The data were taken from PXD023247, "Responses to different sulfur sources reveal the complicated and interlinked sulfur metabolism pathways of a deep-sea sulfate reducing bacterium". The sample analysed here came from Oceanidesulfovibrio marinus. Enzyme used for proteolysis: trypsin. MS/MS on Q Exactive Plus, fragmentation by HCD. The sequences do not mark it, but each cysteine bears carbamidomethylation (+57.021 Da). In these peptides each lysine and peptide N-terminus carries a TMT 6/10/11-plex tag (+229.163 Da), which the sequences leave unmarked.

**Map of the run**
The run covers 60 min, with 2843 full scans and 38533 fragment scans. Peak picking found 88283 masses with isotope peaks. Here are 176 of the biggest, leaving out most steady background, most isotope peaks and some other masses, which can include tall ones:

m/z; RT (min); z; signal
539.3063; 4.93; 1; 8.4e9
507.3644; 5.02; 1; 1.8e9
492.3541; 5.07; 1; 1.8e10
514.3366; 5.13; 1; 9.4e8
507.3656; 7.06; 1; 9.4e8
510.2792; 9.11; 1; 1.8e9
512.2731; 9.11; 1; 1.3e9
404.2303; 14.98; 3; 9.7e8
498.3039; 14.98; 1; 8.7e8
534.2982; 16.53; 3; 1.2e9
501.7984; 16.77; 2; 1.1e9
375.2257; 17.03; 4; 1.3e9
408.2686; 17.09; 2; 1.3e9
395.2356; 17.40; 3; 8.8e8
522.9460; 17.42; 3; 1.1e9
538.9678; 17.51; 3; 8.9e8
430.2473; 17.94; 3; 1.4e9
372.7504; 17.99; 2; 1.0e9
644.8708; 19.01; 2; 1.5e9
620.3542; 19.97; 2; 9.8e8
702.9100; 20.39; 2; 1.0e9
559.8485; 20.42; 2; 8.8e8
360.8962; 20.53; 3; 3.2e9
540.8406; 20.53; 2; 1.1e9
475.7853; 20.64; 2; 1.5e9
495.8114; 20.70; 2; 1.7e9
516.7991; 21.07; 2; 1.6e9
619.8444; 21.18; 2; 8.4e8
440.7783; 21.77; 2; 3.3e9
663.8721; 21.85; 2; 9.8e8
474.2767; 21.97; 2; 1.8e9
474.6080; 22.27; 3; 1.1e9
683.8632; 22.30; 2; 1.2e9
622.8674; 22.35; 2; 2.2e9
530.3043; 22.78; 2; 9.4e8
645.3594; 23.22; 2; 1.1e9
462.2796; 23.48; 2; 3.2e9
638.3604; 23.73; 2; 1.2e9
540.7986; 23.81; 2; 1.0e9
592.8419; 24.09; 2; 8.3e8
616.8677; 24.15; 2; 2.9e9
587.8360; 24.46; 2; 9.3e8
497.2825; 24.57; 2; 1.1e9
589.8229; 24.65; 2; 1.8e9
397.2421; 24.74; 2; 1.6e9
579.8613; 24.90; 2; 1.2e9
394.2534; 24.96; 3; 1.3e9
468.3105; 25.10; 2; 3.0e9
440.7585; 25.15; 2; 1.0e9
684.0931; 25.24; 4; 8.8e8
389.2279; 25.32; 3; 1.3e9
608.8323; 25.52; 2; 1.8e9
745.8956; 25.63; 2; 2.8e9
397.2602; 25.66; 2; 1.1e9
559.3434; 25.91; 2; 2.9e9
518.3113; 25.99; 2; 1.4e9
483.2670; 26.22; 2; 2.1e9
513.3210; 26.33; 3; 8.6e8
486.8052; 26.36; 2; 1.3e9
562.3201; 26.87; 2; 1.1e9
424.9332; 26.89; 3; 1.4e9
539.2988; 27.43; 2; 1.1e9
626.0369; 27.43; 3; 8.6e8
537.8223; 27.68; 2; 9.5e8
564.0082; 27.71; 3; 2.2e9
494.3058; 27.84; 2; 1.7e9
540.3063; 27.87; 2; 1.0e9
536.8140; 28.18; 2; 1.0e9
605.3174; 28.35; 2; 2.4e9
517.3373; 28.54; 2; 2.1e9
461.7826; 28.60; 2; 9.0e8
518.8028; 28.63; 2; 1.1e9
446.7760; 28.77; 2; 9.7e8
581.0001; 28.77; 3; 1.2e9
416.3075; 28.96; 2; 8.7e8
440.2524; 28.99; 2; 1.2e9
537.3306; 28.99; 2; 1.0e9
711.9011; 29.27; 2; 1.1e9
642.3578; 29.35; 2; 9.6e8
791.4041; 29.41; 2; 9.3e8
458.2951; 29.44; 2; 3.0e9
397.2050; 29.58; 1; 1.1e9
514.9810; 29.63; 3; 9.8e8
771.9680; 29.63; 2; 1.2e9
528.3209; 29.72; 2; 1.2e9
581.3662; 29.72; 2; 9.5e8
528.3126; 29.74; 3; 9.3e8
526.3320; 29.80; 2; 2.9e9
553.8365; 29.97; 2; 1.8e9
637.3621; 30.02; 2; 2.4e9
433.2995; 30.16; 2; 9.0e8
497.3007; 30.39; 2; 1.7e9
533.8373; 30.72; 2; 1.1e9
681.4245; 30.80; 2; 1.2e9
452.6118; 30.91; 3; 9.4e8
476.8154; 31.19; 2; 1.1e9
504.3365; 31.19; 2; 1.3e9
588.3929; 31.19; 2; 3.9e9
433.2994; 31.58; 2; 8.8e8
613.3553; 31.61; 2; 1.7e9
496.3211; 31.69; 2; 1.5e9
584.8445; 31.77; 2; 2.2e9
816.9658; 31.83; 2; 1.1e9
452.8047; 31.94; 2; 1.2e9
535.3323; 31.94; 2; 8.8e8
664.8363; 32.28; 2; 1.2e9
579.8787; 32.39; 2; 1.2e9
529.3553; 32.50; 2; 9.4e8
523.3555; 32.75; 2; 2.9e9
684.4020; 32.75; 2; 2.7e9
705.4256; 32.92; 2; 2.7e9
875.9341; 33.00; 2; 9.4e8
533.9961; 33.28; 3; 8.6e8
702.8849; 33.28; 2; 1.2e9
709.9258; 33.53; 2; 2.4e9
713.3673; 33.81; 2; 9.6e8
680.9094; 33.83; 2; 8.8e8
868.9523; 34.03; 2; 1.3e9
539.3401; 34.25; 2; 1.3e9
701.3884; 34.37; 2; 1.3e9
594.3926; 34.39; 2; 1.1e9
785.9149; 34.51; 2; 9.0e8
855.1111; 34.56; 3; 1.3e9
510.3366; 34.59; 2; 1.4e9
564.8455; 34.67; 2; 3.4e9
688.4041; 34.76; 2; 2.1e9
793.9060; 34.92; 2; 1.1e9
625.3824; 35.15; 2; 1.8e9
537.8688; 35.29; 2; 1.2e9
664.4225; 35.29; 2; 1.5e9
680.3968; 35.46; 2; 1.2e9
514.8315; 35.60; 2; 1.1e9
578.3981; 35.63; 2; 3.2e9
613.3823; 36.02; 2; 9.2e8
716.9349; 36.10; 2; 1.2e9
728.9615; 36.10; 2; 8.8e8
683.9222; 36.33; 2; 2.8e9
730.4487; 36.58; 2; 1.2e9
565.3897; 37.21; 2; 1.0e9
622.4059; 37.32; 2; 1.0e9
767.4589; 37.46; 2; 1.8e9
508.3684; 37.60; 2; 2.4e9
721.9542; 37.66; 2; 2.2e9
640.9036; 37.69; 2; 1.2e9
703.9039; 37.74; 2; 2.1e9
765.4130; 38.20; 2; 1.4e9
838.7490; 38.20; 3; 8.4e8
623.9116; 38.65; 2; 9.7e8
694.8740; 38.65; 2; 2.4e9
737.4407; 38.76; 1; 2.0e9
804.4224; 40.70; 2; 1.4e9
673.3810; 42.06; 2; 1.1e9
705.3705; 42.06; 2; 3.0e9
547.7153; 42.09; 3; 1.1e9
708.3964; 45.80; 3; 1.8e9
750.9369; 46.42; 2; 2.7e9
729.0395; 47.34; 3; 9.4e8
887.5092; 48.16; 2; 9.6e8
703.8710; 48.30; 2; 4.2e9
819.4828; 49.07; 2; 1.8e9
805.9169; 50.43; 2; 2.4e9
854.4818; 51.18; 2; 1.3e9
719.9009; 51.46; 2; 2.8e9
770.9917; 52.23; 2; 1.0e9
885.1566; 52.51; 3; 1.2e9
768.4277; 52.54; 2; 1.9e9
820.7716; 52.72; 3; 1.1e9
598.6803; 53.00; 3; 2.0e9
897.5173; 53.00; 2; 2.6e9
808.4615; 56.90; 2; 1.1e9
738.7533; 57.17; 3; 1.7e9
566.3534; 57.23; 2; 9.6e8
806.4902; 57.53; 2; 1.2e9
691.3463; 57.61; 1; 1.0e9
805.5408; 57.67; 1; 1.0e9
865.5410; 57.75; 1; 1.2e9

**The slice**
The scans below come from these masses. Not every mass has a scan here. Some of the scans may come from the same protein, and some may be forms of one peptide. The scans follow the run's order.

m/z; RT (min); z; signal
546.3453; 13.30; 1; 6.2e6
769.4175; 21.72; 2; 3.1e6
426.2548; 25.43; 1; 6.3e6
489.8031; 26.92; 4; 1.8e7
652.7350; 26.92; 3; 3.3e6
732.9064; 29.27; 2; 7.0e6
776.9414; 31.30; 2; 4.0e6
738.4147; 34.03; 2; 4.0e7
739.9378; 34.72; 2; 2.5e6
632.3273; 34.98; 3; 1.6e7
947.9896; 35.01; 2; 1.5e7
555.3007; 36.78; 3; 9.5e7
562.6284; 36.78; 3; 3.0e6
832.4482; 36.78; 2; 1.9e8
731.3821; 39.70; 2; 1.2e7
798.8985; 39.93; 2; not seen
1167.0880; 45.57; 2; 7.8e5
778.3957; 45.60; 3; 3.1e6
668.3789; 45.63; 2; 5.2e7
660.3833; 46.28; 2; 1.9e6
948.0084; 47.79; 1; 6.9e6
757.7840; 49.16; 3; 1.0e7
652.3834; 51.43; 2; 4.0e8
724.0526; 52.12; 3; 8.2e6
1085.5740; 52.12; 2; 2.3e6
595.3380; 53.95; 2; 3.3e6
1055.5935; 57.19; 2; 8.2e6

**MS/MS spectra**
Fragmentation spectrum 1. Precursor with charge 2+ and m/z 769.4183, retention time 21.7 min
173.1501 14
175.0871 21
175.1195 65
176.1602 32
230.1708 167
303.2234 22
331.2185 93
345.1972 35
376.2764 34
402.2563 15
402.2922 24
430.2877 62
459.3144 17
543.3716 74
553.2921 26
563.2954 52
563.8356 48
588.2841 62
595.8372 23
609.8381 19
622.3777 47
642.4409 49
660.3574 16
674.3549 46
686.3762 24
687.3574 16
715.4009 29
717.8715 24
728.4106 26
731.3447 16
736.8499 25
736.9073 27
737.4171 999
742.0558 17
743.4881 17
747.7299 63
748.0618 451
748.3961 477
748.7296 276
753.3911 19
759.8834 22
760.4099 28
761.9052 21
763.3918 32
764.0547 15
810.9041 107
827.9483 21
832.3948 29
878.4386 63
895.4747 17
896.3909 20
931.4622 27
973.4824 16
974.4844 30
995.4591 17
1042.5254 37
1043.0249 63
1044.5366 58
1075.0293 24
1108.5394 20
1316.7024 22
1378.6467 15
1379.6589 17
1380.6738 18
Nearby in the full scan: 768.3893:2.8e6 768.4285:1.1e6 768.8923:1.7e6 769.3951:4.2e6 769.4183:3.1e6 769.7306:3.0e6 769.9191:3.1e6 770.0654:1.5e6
Suggested sequence: TVLVTGGTGSM[Oxidation]GGR - 90%
From: NAD-dependent epimerase/dehydratase family protein (E8L03_01300, A0ABX6NAL7)
Fragment assignments: y1 (175.1195), intact tag (230.1708), a1 (303.2234), b1 (331.2185), a2 (402.2922), b2 (430.2877), b3 (543.3716), b4 (642.4409), y9-CH4SO (731.3447), prec-CH4SO(2+) (737.4171), b5 (743.4881), prec-H2O(2+) (760.4099), y10-CH4SO (832.3948), y10 (896.3909), y11-CH4SO (931.4622), y11 (995.4591), y12 (1108.5394)

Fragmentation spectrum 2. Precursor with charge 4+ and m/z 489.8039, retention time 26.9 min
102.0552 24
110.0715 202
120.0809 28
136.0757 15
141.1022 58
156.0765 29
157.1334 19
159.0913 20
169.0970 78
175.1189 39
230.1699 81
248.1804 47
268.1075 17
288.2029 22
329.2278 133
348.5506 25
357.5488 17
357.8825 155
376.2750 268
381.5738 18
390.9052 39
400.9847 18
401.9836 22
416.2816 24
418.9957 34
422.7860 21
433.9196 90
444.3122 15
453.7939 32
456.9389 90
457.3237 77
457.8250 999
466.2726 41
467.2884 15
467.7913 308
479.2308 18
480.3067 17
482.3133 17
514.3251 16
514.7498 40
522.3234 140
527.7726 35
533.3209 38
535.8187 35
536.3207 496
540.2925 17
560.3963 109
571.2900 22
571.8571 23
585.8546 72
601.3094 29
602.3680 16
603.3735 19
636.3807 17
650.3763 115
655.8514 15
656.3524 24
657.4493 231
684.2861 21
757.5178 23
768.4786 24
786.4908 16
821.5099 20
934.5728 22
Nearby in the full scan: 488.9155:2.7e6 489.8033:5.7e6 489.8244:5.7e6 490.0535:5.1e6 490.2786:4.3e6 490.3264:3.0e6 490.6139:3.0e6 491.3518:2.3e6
Suggested sequence: KAFEHVEPAIK - 99%
From: Decarboxylating 6-phosphogluconate dehydrogenase (gnd, A0A6P1ZBD4)
Fragment assignments: imm E (102.0552), imm H (110.0715), imm F (120.0809), int(PA-CO) (141.1022), int(PA) (169.0970), intact tag (230.1699), y4(2+) (329.2278), b5(3+) (357.8825), y1 (376.2750), b6(3+) (390.9052), b7(3+) (433.9196), b8(3+) (466.2726), b4(2+) (467.7913), b5(2+) (536.3207), y3 (560.3963), b6(2+) (585.8546), b7(2+) (650.3763), y4 (657.4493), y5-H2O (768.4786), y5 (786.4908), b4 (934.5728)

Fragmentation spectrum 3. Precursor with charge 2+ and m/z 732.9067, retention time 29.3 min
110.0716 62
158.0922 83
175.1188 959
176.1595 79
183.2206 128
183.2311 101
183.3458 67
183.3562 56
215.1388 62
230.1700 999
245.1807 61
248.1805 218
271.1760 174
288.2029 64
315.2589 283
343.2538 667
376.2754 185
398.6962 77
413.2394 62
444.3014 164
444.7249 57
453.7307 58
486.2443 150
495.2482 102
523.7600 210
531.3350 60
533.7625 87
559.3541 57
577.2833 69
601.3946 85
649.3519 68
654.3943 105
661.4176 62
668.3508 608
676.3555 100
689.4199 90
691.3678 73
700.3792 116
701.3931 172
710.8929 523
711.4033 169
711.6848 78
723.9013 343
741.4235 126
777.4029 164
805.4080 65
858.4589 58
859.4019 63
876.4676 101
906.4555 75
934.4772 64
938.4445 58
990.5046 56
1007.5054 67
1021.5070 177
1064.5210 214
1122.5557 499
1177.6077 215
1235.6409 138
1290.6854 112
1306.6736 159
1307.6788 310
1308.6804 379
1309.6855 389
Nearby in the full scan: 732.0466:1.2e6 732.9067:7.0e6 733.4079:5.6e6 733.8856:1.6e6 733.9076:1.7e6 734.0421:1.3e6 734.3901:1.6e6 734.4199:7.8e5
Suggested sequence: LTSCNTTGLIR - 99%
From: Type II glyceraldehyde-3-phosphate dehydrogenase (DQK91_05235, A0A6P1ZL63)
Fragment assignments: y1-NH3 (158.0922), y1 (175.1188), intact tag (230.1700), y2-NH3 (271.1760), y2 (288.2029), a1 (315.2589), b1 (343.2538), b2 (444.3014), b3 (531.3350), y5 (559.3541), b4 (691.3678), prec-H2O(2+) (723.9013), b5 (805.4080), b6 (906.4555), y8 (934.4772), b7 (1007.5054), y9 (1021.5070), b8 (1064.5210), y10 (1122.5557), b9 (1177.6077), b10 (1290.6854)

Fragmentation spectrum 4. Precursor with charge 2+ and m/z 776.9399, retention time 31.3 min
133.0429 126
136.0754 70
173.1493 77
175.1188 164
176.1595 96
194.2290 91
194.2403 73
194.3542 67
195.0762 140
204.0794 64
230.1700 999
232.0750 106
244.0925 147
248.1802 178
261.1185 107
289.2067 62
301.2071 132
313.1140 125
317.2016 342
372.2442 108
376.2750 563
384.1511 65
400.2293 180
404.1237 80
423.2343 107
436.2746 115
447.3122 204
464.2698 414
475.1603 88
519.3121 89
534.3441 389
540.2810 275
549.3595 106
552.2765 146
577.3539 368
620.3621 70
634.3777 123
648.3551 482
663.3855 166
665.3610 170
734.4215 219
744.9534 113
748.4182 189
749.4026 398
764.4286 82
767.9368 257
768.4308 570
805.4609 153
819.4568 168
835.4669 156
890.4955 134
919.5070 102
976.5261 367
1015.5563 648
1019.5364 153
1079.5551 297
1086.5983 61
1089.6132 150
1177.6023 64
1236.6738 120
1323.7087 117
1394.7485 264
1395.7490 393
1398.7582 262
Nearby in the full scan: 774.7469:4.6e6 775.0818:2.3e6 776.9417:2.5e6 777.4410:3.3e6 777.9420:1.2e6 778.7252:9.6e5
Suggested sequence: SFLGNAAESAK - 99%
From: histidine kinase (DQK91_20040, A0A6P1ZEX1)
Fragment assignments: intact tag (230.1700), a1 (289.2067), b1 (317.2016), y1 (376.2750), a2 (436.2746), y2 (447.3122), b2 (464.2698), y3 (534.3441), a3 (549.3595), b3 (577.3539), b4 (634.3777), y4 (663.3855), y5 (734.4215), b5 (748.4182), prec-H2O(2+) (767.9368), prec-NH3(2+) (768.4308), y6 (805.4609), b6 (819.4568), b7 (890.4955), y7 (919.5070), y8 (976.5261), b8 (1019.5364), y9 (1089.6132), b10 (1177.6023), y10 (1236.6738)

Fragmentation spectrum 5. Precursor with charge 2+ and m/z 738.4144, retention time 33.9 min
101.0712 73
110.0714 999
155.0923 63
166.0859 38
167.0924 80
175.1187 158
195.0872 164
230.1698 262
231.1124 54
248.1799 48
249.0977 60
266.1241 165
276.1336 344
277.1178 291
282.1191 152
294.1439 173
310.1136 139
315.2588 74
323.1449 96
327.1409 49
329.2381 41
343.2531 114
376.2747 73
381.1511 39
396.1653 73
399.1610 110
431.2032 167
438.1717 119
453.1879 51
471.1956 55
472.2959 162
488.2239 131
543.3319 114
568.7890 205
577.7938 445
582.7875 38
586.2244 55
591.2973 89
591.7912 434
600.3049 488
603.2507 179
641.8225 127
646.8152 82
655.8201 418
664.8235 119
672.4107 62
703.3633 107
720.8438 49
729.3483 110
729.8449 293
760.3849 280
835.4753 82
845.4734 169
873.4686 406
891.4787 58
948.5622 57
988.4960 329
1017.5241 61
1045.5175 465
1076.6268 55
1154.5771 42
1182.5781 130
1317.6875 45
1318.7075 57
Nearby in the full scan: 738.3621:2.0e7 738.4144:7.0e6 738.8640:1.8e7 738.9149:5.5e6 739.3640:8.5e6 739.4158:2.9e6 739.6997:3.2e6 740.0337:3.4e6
Suggested sequence: TNCLGVSNIIR - 60%; something else - 40%
From: NAD-dependent epimerase/dehydratase family protein (E8L03_01300, A0ABX6NAL7), if the peptide is right
Fragment assignments: y1 (175.1187), intact tag (230.1698)

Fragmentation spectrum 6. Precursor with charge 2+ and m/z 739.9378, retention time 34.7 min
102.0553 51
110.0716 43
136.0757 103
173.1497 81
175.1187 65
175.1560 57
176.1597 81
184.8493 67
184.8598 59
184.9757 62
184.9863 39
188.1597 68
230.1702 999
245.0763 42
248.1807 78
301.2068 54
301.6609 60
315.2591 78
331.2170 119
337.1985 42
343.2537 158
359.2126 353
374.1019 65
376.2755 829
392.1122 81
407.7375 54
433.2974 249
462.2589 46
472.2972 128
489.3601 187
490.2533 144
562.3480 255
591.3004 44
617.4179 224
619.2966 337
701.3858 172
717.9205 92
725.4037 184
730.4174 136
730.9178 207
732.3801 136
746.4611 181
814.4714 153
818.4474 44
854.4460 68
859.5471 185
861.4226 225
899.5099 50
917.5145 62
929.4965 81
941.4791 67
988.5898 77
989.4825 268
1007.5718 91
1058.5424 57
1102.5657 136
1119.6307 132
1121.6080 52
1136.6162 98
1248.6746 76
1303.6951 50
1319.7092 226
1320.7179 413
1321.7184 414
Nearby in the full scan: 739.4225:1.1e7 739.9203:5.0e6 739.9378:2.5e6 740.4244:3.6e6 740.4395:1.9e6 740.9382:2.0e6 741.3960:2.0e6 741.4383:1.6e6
Suggested sequence: IESGTTVWK - 99%
From: histidine kinase (DQK91_20040, A0A6P1ZEX1)
Fragment assignments: imm E (102.0553), intact tag (230.1702), a1 (315.2591), b1 (343.2537), y1 (376.2755), b2 (472.2972), b6 (818.4474), b7-H2O (899.5099), b7 (917.5145), y7 (1007.5718), y8 (1136.6162)
Further peaks fit a co-eluting peptide: EMELEQIK [z=2] - y2 (489.3601), b2 (490.2533), y3 (617.4179), b3 (619.2966), b4 (732.3801), y4 (746.4611), y5 (859.5471), b5 (861.4226), y6 (988.5898), b6 (989.4825), b7 (1102.5657), y7 (1119.6307)

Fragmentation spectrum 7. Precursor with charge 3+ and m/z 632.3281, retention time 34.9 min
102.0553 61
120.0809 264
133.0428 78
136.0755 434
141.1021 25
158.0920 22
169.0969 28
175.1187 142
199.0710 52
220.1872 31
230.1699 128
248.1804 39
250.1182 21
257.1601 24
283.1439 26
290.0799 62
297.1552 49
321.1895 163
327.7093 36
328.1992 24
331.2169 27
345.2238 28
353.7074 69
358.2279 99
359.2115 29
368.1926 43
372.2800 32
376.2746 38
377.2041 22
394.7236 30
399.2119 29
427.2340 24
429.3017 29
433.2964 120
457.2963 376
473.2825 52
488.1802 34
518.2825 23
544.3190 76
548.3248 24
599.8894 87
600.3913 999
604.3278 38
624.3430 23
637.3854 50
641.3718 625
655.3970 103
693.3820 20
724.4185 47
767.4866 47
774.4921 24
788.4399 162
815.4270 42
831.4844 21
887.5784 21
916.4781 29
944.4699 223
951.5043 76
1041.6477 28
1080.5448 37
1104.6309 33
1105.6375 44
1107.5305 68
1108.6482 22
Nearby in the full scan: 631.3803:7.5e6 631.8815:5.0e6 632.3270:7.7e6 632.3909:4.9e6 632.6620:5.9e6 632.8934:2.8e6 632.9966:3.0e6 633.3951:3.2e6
Suggested sequence: QVPTCEYFPAQAVR - 99%
From: NAD-dependent epimerase/dehydratase family protein (E8L03_01300, A0ABX6NAL7)
Fragment assignments: imm E (102.0553), imm F (120.0809), imm C(cam) (133.0428), imm Y (136.0755), int(PA-CO) (141.1021), y1-NH3 (158.0920), int(PA) (169.0969), y1 (175.1187), intact tag (230.1699), y2-NH3 (257.1601), int(CE) (290.0799), int(PAQ) (297.1552), y6(2+) (321.1895), y3-NH3 (328.1992), y3 (345.2238), b1 (358.2279), int(PAQA) (368.1926), y7(2+) (394.7236), a2 (429.3017), b2 (457.2963), y4 (473.2825), int(PTCE) (488.1802), y5 (544.3190), y6-NH3 (624.3430), b4-H2O (637.3854), y6 (641.3718), b4 (655.3970), y7 (788.4399), b5 (815.4270), a6 (916.4781), b6 (944.4699), y8 (951.5043), y9 (1080.5448), b7 (1107.5305)

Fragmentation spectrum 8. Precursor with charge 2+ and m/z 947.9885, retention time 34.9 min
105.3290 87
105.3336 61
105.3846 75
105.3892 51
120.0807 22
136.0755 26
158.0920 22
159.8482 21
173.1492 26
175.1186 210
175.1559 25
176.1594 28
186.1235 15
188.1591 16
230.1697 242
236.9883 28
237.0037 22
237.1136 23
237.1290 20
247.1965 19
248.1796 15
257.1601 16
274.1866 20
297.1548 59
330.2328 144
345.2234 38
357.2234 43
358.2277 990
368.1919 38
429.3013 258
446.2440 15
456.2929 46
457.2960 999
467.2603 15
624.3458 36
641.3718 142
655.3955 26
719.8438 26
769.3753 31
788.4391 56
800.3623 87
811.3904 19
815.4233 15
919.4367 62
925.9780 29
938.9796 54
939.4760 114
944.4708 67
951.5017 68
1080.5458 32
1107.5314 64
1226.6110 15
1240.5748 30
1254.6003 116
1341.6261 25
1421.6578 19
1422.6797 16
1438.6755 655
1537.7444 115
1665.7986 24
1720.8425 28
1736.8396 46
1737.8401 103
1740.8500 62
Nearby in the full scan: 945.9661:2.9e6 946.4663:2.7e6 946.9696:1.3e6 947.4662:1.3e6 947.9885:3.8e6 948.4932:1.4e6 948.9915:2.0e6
The same neutral mass as scan 7, in a different charge state and at about the same time. The peaks in common include that scan's b6, b7, y1, y3, y6, y7, y8 and y9.
Suggested sequence: QVPTCEYFPAQAVR - 99%
From: NAD-dependent epimerase/dehydratase family protein (E8L03_01300, A0ABX6NAL7)
Fragment assignments: imm F (120.0807), imm Y (136.0755), y1-NH3 (158.0920), y1 (175.1186), intact tag (230.1697), y2-NH3 (257.1601), y2 (274.1866), int(PAQ) (297.1548), a1 (330.2328), y3 (345.2234), b1 (358.2277), int(PAQA) (368.1919), a2 (429.3013), b2 (457.2960), int(PAQAV) (467.2603), y6-NH3 (624.3458), y6 (641.3718), b4 (655.3955), y12(2+) (719.8438), y13(2+) (769.3753), y7 (788.4391), b5 (815.4233), prec-H2O(2+) (938.9796), prec-NH3(2+) (939.4760), b6 (944.4708), y8 (951.5017), y9 (1080.5458), b7 (1107.5314), a8 (1226.6110), y10 (1240.5748), b8 (1254.6003), y11 (1341.6261), y12-NH3 (1421.6578), b10 (1422.6797), y12 (1438.6755), y13 (1537.7444), b13 (1720.8425)

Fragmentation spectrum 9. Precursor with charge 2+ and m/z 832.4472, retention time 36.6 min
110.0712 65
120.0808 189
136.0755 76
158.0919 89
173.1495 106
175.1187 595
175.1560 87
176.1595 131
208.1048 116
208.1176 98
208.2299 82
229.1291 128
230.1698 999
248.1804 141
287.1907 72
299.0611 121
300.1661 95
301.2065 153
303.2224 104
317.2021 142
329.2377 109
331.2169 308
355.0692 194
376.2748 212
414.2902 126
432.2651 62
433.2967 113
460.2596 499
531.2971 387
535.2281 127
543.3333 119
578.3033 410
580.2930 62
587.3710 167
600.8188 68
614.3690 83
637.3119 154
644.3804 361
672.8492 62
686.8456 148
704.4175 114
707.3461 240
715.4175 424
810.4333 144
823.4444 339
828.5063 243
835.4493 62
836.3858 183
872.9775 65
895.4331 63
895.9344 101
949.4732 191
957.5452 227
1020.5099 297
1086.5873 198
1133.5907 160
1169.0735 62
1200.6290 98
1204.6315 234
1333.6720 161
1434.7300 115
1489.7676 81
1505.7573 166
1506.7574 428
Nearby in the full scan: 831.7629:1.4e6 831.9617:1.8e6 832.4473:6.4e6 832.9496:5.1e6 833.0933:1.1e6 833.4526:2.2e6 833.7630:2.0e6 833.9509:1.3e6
Suggested sequence: TEALAIEEGGFAAR - 99%
From: Decarboxylating 6-phosphogluconate dehydrogenase (gnd, A0A6P1ZBD4)
Fragment assignments: imm F (120.0808), y1-NH3 (158.0919), y1 (175.1187), y2-NH3 (229.1291), intact tag (230.1698), y3-NH3 (300.1661), a1 (303.2224), b1 (331.2169), a2 (432.2651), b2 (460.2596), b3 (531.2971), y6 (578.3033), b4 (644.3804), y7 (707.3461), b5 (715.4175), prec-H2O(2+) (823.4444), b6 (828.5063), y8 (836.3858), y9 (949.4732), b7 (957.5452), y10 (1020.5099), b8 (1086.5873), y11 (1133.5907), b10 (1200.6290), y12 (1204.6315), y13 (1333.6720), b13 (1489.7676)

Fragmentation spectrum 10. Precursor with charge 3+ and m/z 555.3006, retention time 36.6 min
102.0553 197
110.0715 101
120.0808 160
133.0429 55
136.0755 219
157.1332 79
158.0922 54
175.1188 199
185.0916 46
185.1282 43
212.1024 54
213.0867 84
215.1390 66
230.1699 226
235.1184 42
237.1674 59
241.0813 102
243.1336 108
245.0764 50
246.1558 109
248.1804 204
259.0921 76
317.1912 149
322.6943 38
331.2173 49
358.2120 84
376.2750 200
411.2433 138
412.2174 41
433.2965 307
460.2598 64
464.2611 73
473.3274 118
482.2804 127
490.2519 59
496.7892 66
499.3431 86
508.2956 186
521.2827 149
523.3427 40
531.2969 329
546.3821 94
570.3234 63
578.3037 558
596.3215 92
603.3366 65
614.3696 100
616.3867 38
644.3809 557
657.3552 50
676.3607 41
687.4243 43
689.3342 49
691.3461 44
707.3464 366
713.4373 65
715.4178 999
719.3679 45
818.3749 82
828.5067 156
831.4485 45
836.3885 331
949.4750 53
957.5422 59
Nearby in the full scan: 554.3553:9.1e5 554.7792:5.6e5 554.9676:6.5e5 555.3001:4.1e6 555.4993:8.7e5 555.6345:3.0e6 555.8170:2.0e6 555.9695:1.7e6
The same neutral mass as scan 9, in a different charge state and at about the same time. Recurring here: that scan's b5, b6, b7, y1, y6, y7, y8 and y9.
Suggested sequence: TEALAIEEGGFAAR - 99%
From: Decarboxylating 6-phosphogluconate dehydrogenase (gnd, A0A6P1ZBD4)
Fragment assignments: imm E (102.0553), imm F (120.0808), int(AL-CO) (157.1332), y1-NH3 (158.0922), y1 (175.1188), int(AL) (185.1282), int(IE-CO) (215.1390), intact tag (230.1699), int(EE-H2O) (241.0813), int(IE) (243.1336), y2 (246.1558), int(EE) (259.0921), y3 (317.1912), b1 (331.2173), b2 (460.2598), y4 (464.2611), y5 (521.2827), b3 (531.2969), y6 (578.3037), a4 (616.3867), b4 (644.3809), a5 (687.4243), y7-H2O (689.3342), y7 (707.3464), b5 (715.4178), y8-H2O (818.3749), b6 (828.5067), y8 (836.3885), y9 (949.4750), b7 (957.5422)

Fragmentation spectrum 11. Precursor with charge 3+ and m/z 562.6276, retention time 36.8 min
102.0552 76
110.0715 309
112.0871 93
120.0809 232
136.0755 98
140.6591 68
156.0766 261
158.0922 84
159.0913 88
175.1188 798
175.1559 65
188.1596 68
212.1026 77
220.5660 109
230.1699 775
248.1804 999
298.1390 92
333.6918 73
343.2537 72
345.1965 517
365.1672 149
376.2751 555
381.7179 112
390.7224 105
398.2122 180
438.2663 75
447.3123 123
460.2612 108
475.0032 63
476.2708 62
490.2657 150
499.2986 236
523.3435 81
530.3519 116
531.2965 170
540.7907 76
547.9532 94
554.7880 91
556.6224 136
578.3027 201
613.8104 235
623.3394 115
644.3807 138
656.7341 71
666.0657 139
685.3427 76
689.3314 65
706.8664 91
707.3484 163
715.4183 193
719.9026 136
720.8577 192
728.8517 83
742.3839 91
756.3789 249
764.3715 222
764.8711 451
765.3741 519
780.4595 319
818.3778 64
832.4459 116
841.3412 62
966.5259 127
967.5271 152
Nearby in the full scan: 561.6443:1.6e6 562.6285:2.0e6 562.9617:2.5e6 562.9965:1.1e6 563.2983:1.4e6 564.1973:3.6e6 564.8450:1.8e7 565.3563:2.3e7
Against scan 10, this peptide measures about 21.98 Da heavier. Recurring here: scan 10's b2, b3, b4, b5, y1, y6 and y7.
Suggested sequence: TEALAIEEGGFAAR with a sodium ion in place of a proton (+21.982 Da); the site is not settled - 90%
From: Decarboxylating 6-phosphogluconate dehydrogenase (gnd, A0A6P1ZBD4)
Fragment assignments: imm E (102.0552), imm R-NH3 (112.0871), imm F (120.0809), y1-NH3 (158.0922), y1 (175.1188), intact tag (230.1699), b2 (460.2612), b3 (531.2965), prec-H2O(3+) (556.6224), y6 (578.3027), y12(2+) (613.8104), b4 (644.3807), y7-H2O (689.3314), y7 (707.3484), b5 (715.4183), y8-NH3 (841.3412)

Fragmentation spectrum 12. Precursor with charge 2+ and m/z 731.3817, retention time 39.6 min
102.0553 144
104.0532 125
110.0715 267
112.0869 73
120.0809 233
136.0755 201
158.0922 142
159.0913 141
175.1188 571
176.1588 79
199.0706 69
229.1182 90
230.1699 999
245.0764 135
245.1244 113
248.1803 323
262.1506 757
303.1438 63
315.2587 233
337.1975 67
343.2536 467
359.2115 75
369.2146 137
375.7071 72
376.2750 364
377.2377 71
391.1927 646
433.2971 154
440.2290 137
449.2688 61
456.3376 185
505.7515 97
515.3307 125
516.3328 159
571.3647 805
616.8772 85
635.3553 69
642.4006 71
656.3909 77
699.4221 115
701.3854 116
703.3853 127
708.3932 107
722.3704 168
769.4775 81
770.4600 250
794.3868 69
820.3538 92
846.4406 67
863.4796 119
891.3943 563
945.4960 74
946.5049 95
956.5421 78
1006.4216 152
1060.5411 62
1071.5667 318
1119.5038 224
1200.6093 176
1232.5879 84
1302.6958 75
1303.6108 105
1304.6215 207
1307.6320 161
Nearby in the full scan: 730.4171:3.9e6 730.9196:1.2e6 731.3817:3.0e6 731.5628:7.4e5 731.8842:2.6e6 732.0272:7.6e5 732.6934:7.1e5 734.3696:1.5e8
Suggested sequence: LLDAGAWDESR - 99%
From: Glycosyltransferase family 2 protein (E8L03_01165, A0ABX6NBR4)
Fragment assignments: imm E (102.0553), imm R-NH3 (112.0869), y1-NH3 (158.0922), imm W (159.0913), y1 (175.1188), int(LD) (229.1182), intact tag (230.1699), int(DE) (245.0764), y2-NH3 (245.1244), y2 (262.1506), a1 (315.2587), b1 (343.2536), y3 (391.1927), b2 (456.3376), b3 (571.3647), b4 (642.4006), b5 (699.4221), prec-H2O(2+) (722.3704), b6 (770.4600), y7 (820.3538), y8 (891.3943), b7 (956.5421), y9 (1006.4216), b8 (1071.5667), y10 (1119.5038), b9 (1200.6093)

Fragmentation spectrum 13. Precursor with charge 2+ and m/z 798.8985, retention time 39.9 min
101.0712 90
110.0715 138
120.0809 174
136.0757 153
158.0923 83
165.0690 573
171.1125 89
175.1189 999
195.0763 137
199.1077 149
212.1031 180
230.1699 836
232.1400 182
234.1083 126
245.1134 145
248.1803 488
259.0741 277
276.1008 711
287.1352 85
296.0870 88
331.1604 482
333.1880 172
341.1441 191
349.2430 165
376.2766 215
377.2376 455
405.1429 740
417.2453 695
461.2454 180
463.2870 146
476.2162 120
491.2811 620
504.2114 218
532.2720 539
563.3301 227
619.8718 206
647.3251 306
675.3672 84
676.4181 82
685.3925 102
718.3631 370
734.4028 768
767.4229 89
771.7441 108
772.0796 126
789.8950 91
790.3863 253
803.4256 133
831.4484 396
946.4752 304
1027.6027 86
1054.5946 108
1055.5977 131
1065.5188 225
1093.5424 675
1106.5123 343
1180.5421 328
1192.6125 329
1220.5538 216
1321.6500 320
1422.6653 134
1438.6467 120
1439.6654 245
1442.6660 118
Suggested sequence: FNPSQFDDLER - 99%
From: Glycosyltransferase family 2 protein (E8L03_01165, A0ABX6NBR4)
Fragment assignments: imm Q (101.0712), imm F (120.0809), y1-NH3 (158.0923), y1 (175.1189), intact tag (230.1699), y2-NH3 (287.1352), a1 (349.2430), b1 (377.2376), y3 (417.2453), a2 (463.2870), b2 (491.2811), y4 (532.2720), b4 (675.3672), prec-H2O(2+) (789.8950), prec-NH3(2+) (790.3863), b5 (803.4256), b7 (1065.5188), y9 (1106.5123), b8 (1180.5421), y10 (1220.5538), b10 (1422.6653)

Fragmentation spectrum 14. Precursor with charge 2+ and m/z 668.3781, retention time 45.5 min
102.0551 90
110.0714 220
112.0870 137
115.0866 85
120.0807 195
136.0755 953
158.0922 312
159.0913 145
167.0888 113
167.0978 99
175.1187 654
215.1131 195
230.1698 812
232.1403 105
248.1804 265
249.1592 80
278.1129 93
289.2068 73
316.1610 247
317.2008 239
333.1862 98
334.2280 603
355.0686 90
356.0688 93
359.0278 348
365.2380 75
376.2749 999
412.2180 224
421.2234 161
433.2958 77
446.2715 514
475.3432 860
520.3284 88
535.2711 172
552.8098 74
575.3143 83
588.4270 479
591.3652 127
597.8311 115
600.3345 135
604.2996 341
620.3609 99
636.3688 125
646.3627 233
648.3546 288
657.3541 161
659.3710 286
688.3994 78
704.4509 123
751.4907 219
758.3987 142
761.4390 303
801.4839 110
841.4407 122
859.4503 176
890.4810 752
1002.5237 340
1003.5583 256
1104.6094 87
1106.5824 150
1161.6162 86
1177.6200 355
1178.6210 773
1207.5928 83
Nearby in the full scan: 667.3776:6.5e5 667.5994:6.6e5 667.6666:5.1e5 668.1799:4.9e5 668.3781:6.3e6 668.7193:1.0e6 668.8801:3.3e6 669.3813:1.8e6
Suggested sequence: SW[Dioxidation]LLELTGR - 90%
From: Decarboxylating 6-phosphogluconate dehydrogenase (gnd, A0A6P1ZBD4)
Fragment assignments: imm E (102.0551), imm R-NH3 (112.0870), y1-NH3 (158.0922), imm W (159.0913), y1 (175.1187), y2-NH3 (215.1131), intact tag (230.1698), y2 (232.1403), a1 (289.2068), y3-NH3 (316.1610), b1 (317.2008), y3 (333.1862), y4 (446.2715), b2 (535.2711), y5 (575.3143), a3 (620.3609), b3 (648.3546), prec-H2O(2+) (659.3710), y6 (688.3994), b4 (761.4390), y7 (801.4839), b5 (890.4810), y8-NH3 (1002.5237), b6 (1003.5583), b7 (1104.6094)

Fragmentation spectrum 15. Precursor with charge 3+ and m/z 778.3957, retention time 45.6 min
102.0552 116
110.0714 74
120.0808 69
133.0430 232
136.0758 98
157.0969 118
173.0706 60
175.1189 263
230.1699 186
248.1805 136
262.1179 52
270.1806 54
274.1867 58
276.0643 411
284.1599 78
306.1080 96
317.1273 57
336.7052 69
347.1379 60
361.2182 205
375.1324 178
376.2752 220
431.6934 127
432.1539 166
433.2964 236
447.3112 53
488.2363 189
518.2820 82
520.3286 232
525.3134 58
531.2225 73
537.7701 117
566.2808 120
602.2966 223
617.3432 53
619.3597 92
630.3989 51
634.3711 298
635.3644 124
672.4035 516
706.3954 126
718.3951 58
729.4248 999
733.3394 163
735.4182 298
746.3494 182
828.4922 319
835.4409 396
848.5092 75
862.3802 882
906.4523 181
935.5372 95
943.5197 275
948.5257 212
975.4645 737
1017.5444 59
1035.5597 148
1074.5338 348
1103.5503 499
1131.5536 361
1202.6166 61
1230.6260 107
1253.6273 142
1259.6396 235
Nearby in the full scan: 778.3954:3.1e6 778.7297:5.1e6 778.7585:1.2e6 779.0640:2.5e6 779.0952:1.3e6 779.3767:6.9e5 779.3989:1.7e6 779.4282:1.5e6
Suggested sequence: QEDMELVGVCDVGPTLSVR - 99%
From: Type II glyceraldehyde-3-phosphate dehydrogenase (DQK91_05235, A0A6P1ZL63)
Fragment assignments: imm E (102.0552), imm C(cam) (133.0430), int(VG) (157.0969), y1 (175.1189), intact tag (230.1699), int(LVG) (270.1806), y2 (274.1867), int(CD) (276.0643), int(GVC) (317.1273), y6(2+) (336.7052), y3 (361.2182), int(VCD) (375.1324), int(GVCD) (432.1539), b3 (602.2966), y6 (672.4035), y7 (729.4248), b4 (733.3394), y8 (828.4922), b5 (862.3802), y9 (943.5197), b6 (975.4645), b7 (1074.5338), y10 (1103.5503), b8 (1131.5536), y11 (1202.6166), b9 (1230.6260), y12 (1259.6396)

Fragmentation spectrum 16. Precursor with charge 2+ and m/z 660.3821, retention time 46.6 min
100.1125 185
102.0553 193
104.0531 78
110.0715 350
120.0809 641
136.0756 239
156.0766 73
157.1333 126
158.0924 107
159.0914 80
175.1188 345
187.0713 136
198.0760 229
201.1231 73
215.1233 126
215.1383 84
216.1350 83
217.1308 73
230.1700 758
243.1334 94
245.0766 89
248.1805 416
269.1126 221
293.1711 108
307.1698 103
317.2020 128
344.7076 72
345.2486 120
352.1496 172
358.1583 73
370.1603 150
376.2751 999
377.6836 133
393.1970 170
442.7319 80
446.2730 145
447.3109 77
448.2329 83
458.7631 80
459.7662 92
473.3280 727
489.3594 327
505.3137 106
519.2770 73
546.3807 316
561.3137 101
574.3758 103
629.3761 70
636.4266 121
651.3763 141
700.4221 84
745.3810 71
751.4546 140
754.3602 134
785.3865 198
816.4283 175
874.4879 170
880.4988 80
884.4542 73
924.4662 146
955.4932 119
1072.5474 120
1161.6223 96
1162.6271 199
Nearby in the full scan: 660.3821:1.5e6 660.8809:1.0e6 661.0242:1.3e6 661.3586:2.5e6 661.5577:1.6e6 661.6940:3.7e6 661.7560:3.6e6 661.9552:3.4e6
Suggested sequence: SW[Oxidation]LLELTGR - 40%; something else - 60%
From: Decarboxylating 6-phosphogluconate dehydrogenase (gnd, A0A6P1ZBD4), if the peptide is right
Fragment assignments: imm E (102.0553), y1-NH3 (158.0924), imm W (159.0914), y1 (175.1188), intact tag (230.1700), b1 (317.2020), y6(2+) (344.7076), y4 (446.2730), b2 (519.2770), prec-H2O(2+) (651.3763), b5 (874.4879)

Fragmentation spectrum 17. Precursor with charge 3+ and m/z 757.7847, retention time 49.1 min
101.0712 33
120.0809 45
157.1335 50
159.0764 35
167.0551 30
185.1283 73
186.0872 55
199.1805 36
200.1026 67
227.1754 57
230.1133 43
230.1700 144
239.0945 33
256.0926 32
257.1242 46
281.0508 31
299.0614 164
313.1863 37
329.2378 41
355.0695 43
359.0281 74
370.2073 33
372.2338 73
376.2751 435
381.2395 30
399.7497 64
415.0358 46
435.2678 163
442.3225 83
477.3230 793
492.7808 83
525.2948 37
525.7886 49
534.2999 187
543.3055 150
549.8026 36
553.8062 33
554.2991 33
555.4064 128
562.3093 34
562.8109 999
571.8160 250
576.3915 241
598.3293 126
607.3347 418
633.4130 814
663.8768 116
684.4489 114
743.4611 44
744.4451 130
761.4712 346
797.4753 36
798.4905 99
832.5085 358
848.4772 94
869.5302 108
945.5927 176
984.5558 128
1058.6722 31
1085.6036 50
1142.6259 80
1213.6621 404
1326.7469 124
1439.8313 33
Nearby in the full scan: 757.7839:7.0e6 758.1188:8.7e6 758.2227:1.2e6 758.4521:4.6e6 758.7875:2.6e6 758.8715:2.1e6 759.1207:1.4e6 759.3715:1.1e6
Suggested sequence: VILENADTGAILAQGVTK - 99%
From: Ig-like domain-containing protein (E8L03_04075, A0ABX6NC27)
Fragment assignments: imm Q (101.0712), int(AI-CO) (157.1335), int(TG) (159.0764), int(AI) (185.1283), int(NA) (186.0872), int(IL-CO) (199.1805), int(AQ) (200.1026), int(IL) (227.1754), int(TGA) (230.1133), intact tag (230.1700), int(AQG) (257.1242), int(LAQ) (313.1863), b1 (329.2378), int(LAQG) (370.2073), y5-H2O(2+) (372.2338), y1 (376.2751), y5(2+) (381.2395), b2 (442.3225), y2 (477.3230), b3 (555.4064), y3 (576.3915), y4 (633.4130), b4 (684.4489), y5-H2O (743.4611), y5-NH3 (744.4451), y5 (761.4712), b5 (798.4905), y6 (832.5085), b6 (869.5302), y7 (945.5927), b7 (984.5558), y8 (1058.6722), b8 (1085.6036), b9 (1142.6259), b10 (1213.6621), b11 (1326.7469), b12 (1439.8313)

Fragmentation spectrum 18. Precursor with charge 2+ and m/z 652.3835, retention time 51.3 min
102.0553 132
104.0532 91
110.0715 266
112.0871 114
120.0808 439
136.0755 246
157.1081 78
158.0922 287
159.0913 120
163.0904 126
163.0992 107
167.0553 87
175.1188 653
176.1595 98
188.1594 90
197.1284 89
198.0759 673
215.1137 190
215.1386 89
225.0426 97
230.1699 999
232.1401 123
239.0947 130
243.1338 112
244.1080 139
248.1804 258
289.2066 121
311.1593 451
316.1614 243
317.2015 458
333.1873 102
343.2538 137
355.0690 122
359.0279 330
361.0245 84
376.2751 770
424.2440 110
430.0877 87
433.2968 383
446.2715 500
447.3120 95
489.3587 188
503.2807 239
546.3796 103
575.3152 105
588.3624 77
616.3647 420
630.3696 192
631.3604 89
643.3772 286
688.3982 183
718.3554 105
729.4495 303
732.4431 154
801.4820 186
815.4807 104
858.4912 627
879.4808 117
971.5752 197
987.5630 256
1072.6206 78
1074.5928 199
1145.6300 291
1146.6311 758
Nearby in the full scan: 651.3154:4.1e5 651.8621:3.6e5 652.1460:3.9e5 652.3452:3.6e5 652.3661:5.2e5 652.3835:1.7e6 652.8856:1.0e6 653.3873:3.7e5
Relative to scan 14, the neutral mass is about 31.99 Da lighter. The peaks in common include that scan's b1, y1, y2, y3, y4, y5, y6 and y7. Moved by the same mass: that scan's b2 to 503.2807, b3 to 616.3647, b4 to 729.4495, b5 to 858.4912, b6 to 971.5752.
Suggested sequence: SWLLELTGR - 99%
From: Decarboxylating 6-phosphogluconate dehydrogenase (gnd, A0A6P1ZBD4)
Fragment assignments: imm E (102.0553), imm R-NH3 (112.0871), y1-H2O (157.1081), y1-NH3 (158.0922), imm W (159.0913), y1 (175.1188), y2-NH3 (215.1137), intact tag (230.1699), y2 (232.1401), a1 (289.2066), y3-NH3 (316.1614), b1 (317.2015), y3 (333.1873), y4 (446.2715), b2 (503.2807), y5 (575.3152), b3 (616.3647), prec-H2O(2+) (643.3772), y6 (688.3982), b4 (729.4495), y7 (801.4820), b5 (858.4912), b6 (971.5752), y8 (987.5630), b7 (1072.6206)

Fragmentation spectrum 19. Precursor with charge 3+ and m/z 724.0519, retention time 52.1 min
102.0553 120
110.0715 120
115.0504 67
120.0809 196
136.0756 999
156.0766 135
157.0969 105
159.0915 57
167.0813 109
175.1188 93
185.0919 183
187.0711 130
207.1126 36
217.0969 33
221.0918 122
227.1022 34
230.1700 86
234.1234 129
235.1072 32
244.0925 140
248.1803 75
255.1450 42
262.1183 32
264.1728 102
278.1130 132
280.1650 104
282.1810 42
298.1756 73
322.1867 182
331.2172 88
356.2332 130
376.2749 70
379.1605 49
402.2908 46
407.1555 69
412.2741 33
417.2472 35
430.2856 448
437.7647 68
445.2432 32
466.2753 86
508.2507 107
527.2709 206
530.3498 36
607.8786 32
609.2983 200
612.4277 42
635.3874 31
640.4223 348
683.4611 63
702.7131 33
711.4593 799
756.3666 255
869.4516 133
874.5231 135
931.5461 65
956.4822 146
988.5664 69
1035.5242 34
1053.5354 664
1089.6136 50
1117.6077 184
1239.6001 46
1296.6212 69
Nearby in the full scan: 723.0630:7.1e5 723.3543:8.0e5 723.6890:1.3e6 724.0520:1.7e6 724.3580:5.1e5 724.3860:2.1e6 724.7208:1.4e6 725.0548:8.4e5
Suggested sequence: TVPLAYGGEPSLFTGEFR - 99%
From: Ig-like domain-containing protein (E8L03_04075, A0ABX6NC27)
Fragment assignments: imm E (102.0553), int(GG) (115.0504), imm F (120.0809), imm Y (136.0756), int(PS-CO) (157.0969), int(PS-H2O) (167.0813), y1 (175.1188), int(PS) (185.0919), int(GE) (187.0711), int(AY-CO) (207.1126), int(YG) (221.0918), int(EP) (227.1022), intact tag (230.1700), int(AY) (235.1072), int(GGE) (244.0925), int(YGG) (278.1130), int(PSL-H2O) (280.1650), int(PLA) (282.1810), int(PSL) (298.1756), y2 (322.1867), b1 (331.2172), a2 (402.2908), int(YGGE) (407.1555), b2-H2O (412.2741), b2 (430.2856), int(PLAY) (445.2432), y4 (508.2507), y9(2+) (527.2709), y5 (609.2983), a4 (612.4277), b4 (640.4223), a5 (683.4611), b5 (711.4593), y6 (756.3666), y7 (869.4516), b6 (874.5231), b7 (931.5461), y8 (956.4822), b8 (988.5664), y9-H2O (1035.5242), y9 (1053.5354), a9 (1089.6136), b9 (1117.6077), y11 (1239.6001), y12 (1296.6212)

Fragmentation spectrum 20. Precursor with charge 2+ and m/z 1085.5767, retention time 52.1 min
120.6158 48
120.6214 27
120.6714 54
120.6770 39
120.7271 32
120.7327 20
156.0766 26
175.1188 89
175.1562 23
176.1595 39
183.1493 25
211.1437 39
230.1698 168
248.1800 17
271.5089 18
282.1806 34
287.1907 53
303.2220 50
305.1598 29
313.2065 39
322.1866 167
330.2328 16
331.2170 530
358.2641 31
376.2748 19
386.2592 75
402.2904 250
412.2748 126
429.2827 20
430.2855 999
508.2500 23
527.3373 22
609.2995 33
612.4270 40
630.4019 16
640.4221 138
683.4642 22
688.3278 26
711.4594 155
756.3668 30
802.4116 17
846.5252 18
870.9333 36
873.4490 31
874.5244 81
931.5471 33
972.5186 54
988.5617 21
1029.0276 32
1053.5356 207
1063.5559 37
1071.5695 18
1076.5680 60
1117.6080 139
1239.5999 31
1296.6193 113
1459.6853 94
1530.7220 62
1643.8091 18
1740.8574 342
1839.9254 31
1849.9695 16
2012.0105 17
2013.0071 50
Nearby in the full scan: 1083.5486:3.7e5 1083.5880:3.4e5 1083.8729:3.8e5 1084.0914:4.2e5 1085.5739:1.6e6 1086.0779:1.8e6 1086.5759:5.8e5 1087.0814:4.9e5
Same neutral mass as scan 19, at another charge and at about the same time. The peaks in common include that scan's y1, y2, y4, y5, y6, y9, y11 and y12.
Suggested sequence: TVPLAYGGEPSLFTGEFR - 99%
From: Ig-like domain-containing protein (E8L03_04075, A0ABX6NC27)
Fragment assignments: y1 (175.1188), int(PL-CO) (183.1493), int(PL) (211.1437), intact tag (230.1698), int(PLA) (282.1806), a1 (303.2220), y2-NH3 (305.1598), y2 (322.1866), b1 (331.2170), a2 (402.2904), b2-H2O (412.2748), b2 (430.2855), y4 (508.2500), b3 (527.3373), y5 (609.2995), a4 (612.4270), b4 (640.4221), a5 (683.4642), b5 (711.4594), y6 (756.3668), a6 (846.5252), y16(2+) (870.9333), b6 (874.5244), b7 (931.5471), b8 (988.5617), y9 (1053.5356), prec-H2O(2+) (1076.5680), b9 (1117.6080), y11 (1239.5999), y12 (1296.6193), y13 (1459.6853), y14 (1530.7220), y15 (1643.8091), y16 (1740.8574), y17 (1839.9254)

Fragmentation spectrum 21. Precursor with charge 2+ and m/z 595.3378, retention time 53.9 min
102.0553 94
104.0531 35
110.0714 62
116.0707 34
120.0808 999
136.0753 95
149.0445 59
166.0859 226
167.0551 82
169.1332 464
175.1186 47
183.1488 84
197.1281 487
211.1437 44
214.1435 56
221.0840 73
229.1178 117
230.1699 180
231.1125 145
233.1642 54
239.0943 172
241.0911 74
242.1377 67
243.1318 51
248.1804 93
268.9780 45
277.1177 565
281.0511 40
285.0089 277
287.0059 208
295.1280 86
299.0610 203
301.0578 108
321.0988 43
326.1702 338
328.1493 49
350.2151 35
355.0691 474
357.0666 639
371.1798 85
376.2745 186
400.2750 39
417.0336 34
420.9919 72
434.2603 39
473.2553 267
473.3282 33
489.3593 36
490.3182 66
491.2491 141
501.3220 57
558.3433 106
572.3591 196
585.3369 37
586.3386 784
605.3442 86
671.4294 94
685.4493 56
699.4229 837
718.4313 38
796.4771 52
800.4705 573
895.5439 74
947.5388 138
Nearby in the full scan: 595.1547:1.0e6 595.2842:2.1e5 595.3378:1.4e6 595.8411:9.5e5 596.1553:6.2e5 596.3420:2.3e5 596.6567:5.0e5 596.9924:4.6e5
Suggested sequence: GGEIIPVEF - 99%
From: histidine kinase (DQK91_20040, A0A6P1ZEX1)
Fragment assignments: imm E (102.0553), imm F (120.0808), y1 (166.0859), intact tag (230.1699), y2-H2O (277.1177), y2 (295.1280), int(PVE) (326.1702), b3 (473.2553), y4 (491.2491), a4 (558.3433), b4 (586.3386), a5 (671.4294), b5 (699.4229), b6 (796.4771), b7 (895.5439)

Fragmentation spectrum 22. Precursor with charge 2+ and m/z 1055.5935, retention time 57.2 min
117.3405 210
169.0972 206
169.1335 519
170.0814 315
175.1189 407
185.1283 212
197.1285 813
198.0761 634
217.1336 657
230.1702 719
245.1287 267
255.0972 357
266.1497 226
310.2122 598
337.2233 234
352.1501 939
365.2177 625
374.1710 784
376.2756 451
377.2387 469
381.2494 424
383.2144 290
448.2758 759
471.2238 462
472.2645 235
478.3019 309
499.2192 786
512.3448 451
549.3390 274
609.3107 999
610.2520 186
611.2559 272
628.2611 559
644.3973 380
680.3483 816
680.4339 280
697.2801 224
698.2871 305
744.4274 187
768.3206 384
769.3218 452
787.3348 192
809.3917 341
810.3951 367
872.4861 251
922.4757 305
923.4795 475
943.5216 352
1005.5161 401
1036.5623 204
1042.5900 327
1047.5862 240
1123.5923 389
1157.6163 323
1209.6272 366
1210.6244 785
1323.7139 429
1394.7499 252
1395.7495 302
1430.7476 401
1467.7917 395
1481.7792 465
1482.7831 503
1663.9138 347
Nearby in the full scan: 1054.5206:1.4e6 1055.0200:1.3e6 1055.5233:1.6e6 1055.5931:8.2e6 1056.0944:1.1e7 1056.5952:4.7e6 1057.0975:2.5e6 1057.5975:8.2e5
Suggested sequence: WTVQQAVDTATPAPVIAL - 90%
From: Decarboxylating 6-phosphogluconate dehydrogenase (gnd, A0A6P1ZBD4)
Fragment assignments: y2-H2O (185.1283), intact tag (230.1702), y5 (512.3448), y7 (680.4339), b4 (744.4274), b5 (872.4861), b6 (943.5216), b7 (1042.5900), b8 (1157.6163), b11 (1430.7476)

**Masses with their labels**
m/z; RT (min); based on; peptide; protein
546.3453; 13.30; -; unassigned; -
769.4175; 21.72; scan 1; TVLVTGGTGSM[Oxidation]GGR; NAD-dependent epimerase/dehydratase family protein (A0ABX6NAL7)
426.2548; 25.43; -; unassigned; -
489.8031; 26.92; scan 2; KAFEHVEPAIK; gnd
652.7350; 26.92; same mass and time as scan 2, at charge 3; KAFEHVEPAIK; gnd
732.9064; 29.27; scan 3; LTSCNTTGLIR; Type II glyceraldehyde-3-phosphate dehydrogenase (A0A6P1ZL63)
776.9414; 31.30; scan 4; SFLGNAAESAK; histidine kinase (A0A6P1ZEX1)
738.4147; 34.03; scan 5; TNCLGVSNIIR (uncertain); NAD-dependent epimerase/dehydratase family protein (A0ABX6NAL7), if the peptide is right
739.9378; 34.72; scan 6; IESGTTVWK; histidine kinase (A0A6P1ZEX1)
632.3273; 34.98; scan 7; QVPTCEYFPAQAVR; NAD-dependent epimerase/dehydratase family protein (A0ABX6NAL7)
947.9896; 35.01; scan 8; QVPTCEYFPAQAVR; NAD-dependent epimerase/dehydratase family protein (A0ABX6NAL7)
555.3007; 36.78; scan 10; TEALAIEEGGFAAR; gnd
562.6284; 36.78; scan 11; TEALAIEEGGFAAR with a sodium ion in place of a proton (+21.982 Da) (unlocalised); gnd
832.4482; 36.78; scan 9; TEALAIEEGGFAAR; gnd
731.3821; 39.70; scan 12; LLDAGAWDESR; Glycosyltransferase family 2 protein (A0ABX6NBR4)
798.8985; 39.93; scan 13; FNPSQFDDLER; Glycosyltransferase family 2 protein (A0ABX6NBR4)
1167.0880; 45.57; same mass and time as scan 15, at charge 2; QEDMELVGVCDVGPTLSVR; Type II glyceraldehyde-3-phosphate dehydrogenase (A0A6P1ZL63)
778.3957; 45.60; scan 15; QEDMELVGVCDVGPTLSVR; Type II glyceraldehyde-3-phosphate dehydrogenase (A0A6P1ZL63)
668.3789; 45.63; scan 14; SW[Dioxidation]LLELTGR; gnd
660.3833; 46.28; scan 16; SW[Oxidation]LLELTGR (only a guess); gnd, if the peptide is right
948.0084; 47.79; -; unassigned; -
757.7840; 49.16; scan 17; VILENADTGAILAQGVTK; Ig-like domain-containing protein (A0ABX6NC27)
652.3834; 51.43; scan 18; SWLLELTGR; gnd
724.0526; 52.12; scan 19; TVPLAYGGEPSLFTGEFR; Ig-like domain-containing protein (A0ABX6NC27)
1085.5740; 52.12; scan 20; TVPLAYGGEPSLFTGEFR; Ig-like domain-containing protein (A0ABX6NC27)
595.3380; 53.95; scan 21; GGEIIPVEF; histidine kinase (A0A6P1ZEX1)
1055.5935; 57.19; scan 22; WTVQQAVDTATPAPVIAL; gnd

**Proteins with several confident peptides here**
- Scans 1, 7 and 8: 2 peptides of NAD-dependent epimerase/dehydratase family protein (E8L03_01300, A0ABX6NAL7). These scans cover residues 7-20 and 103-116 of its 342 residues. Scan 5 may belong here too.
- Scans 2, 9, 10, 11, 14, 18 and 22: 4 peptides of Decarboxylating 6-phosphogluconate dehydrogenase (gnd, A0A6P1ZBD4). These scans cover residues 36-49, 141-151, 220-228 and 251-268 of its 303 residues. Scan 16 may belong here too.
- Scans 3 and 15: 2 peptides of Type II glyceraldehyde-3-phosphate dehydrogenase (DQK91_05235, A0A6P1ZL63). These scans cover residues 23-41 and 138-148 of its 339 residues.
- Scans 4, 6 and 21: 3 peptides of histidine kinase (DQK91_20040, A0A6P1ZEX1). These scans cover residues 127-135, 236-246 and 281-289 of its 457 residues.
- Scans 12 and 13: 2 peptides of Glycosyltransferase family 2 protein (E8L03_01165, A0ABX6NBR4). These scans cover residues 143-153 and 460-470 of its 555 residues.
- Scans 17, 19 and 20: 2 peptides of Ig-like domain-containing protein (E8L03_04075, A0ABX6NC27). These scans cover residues 46-63 and 203-220 of its 251 residues.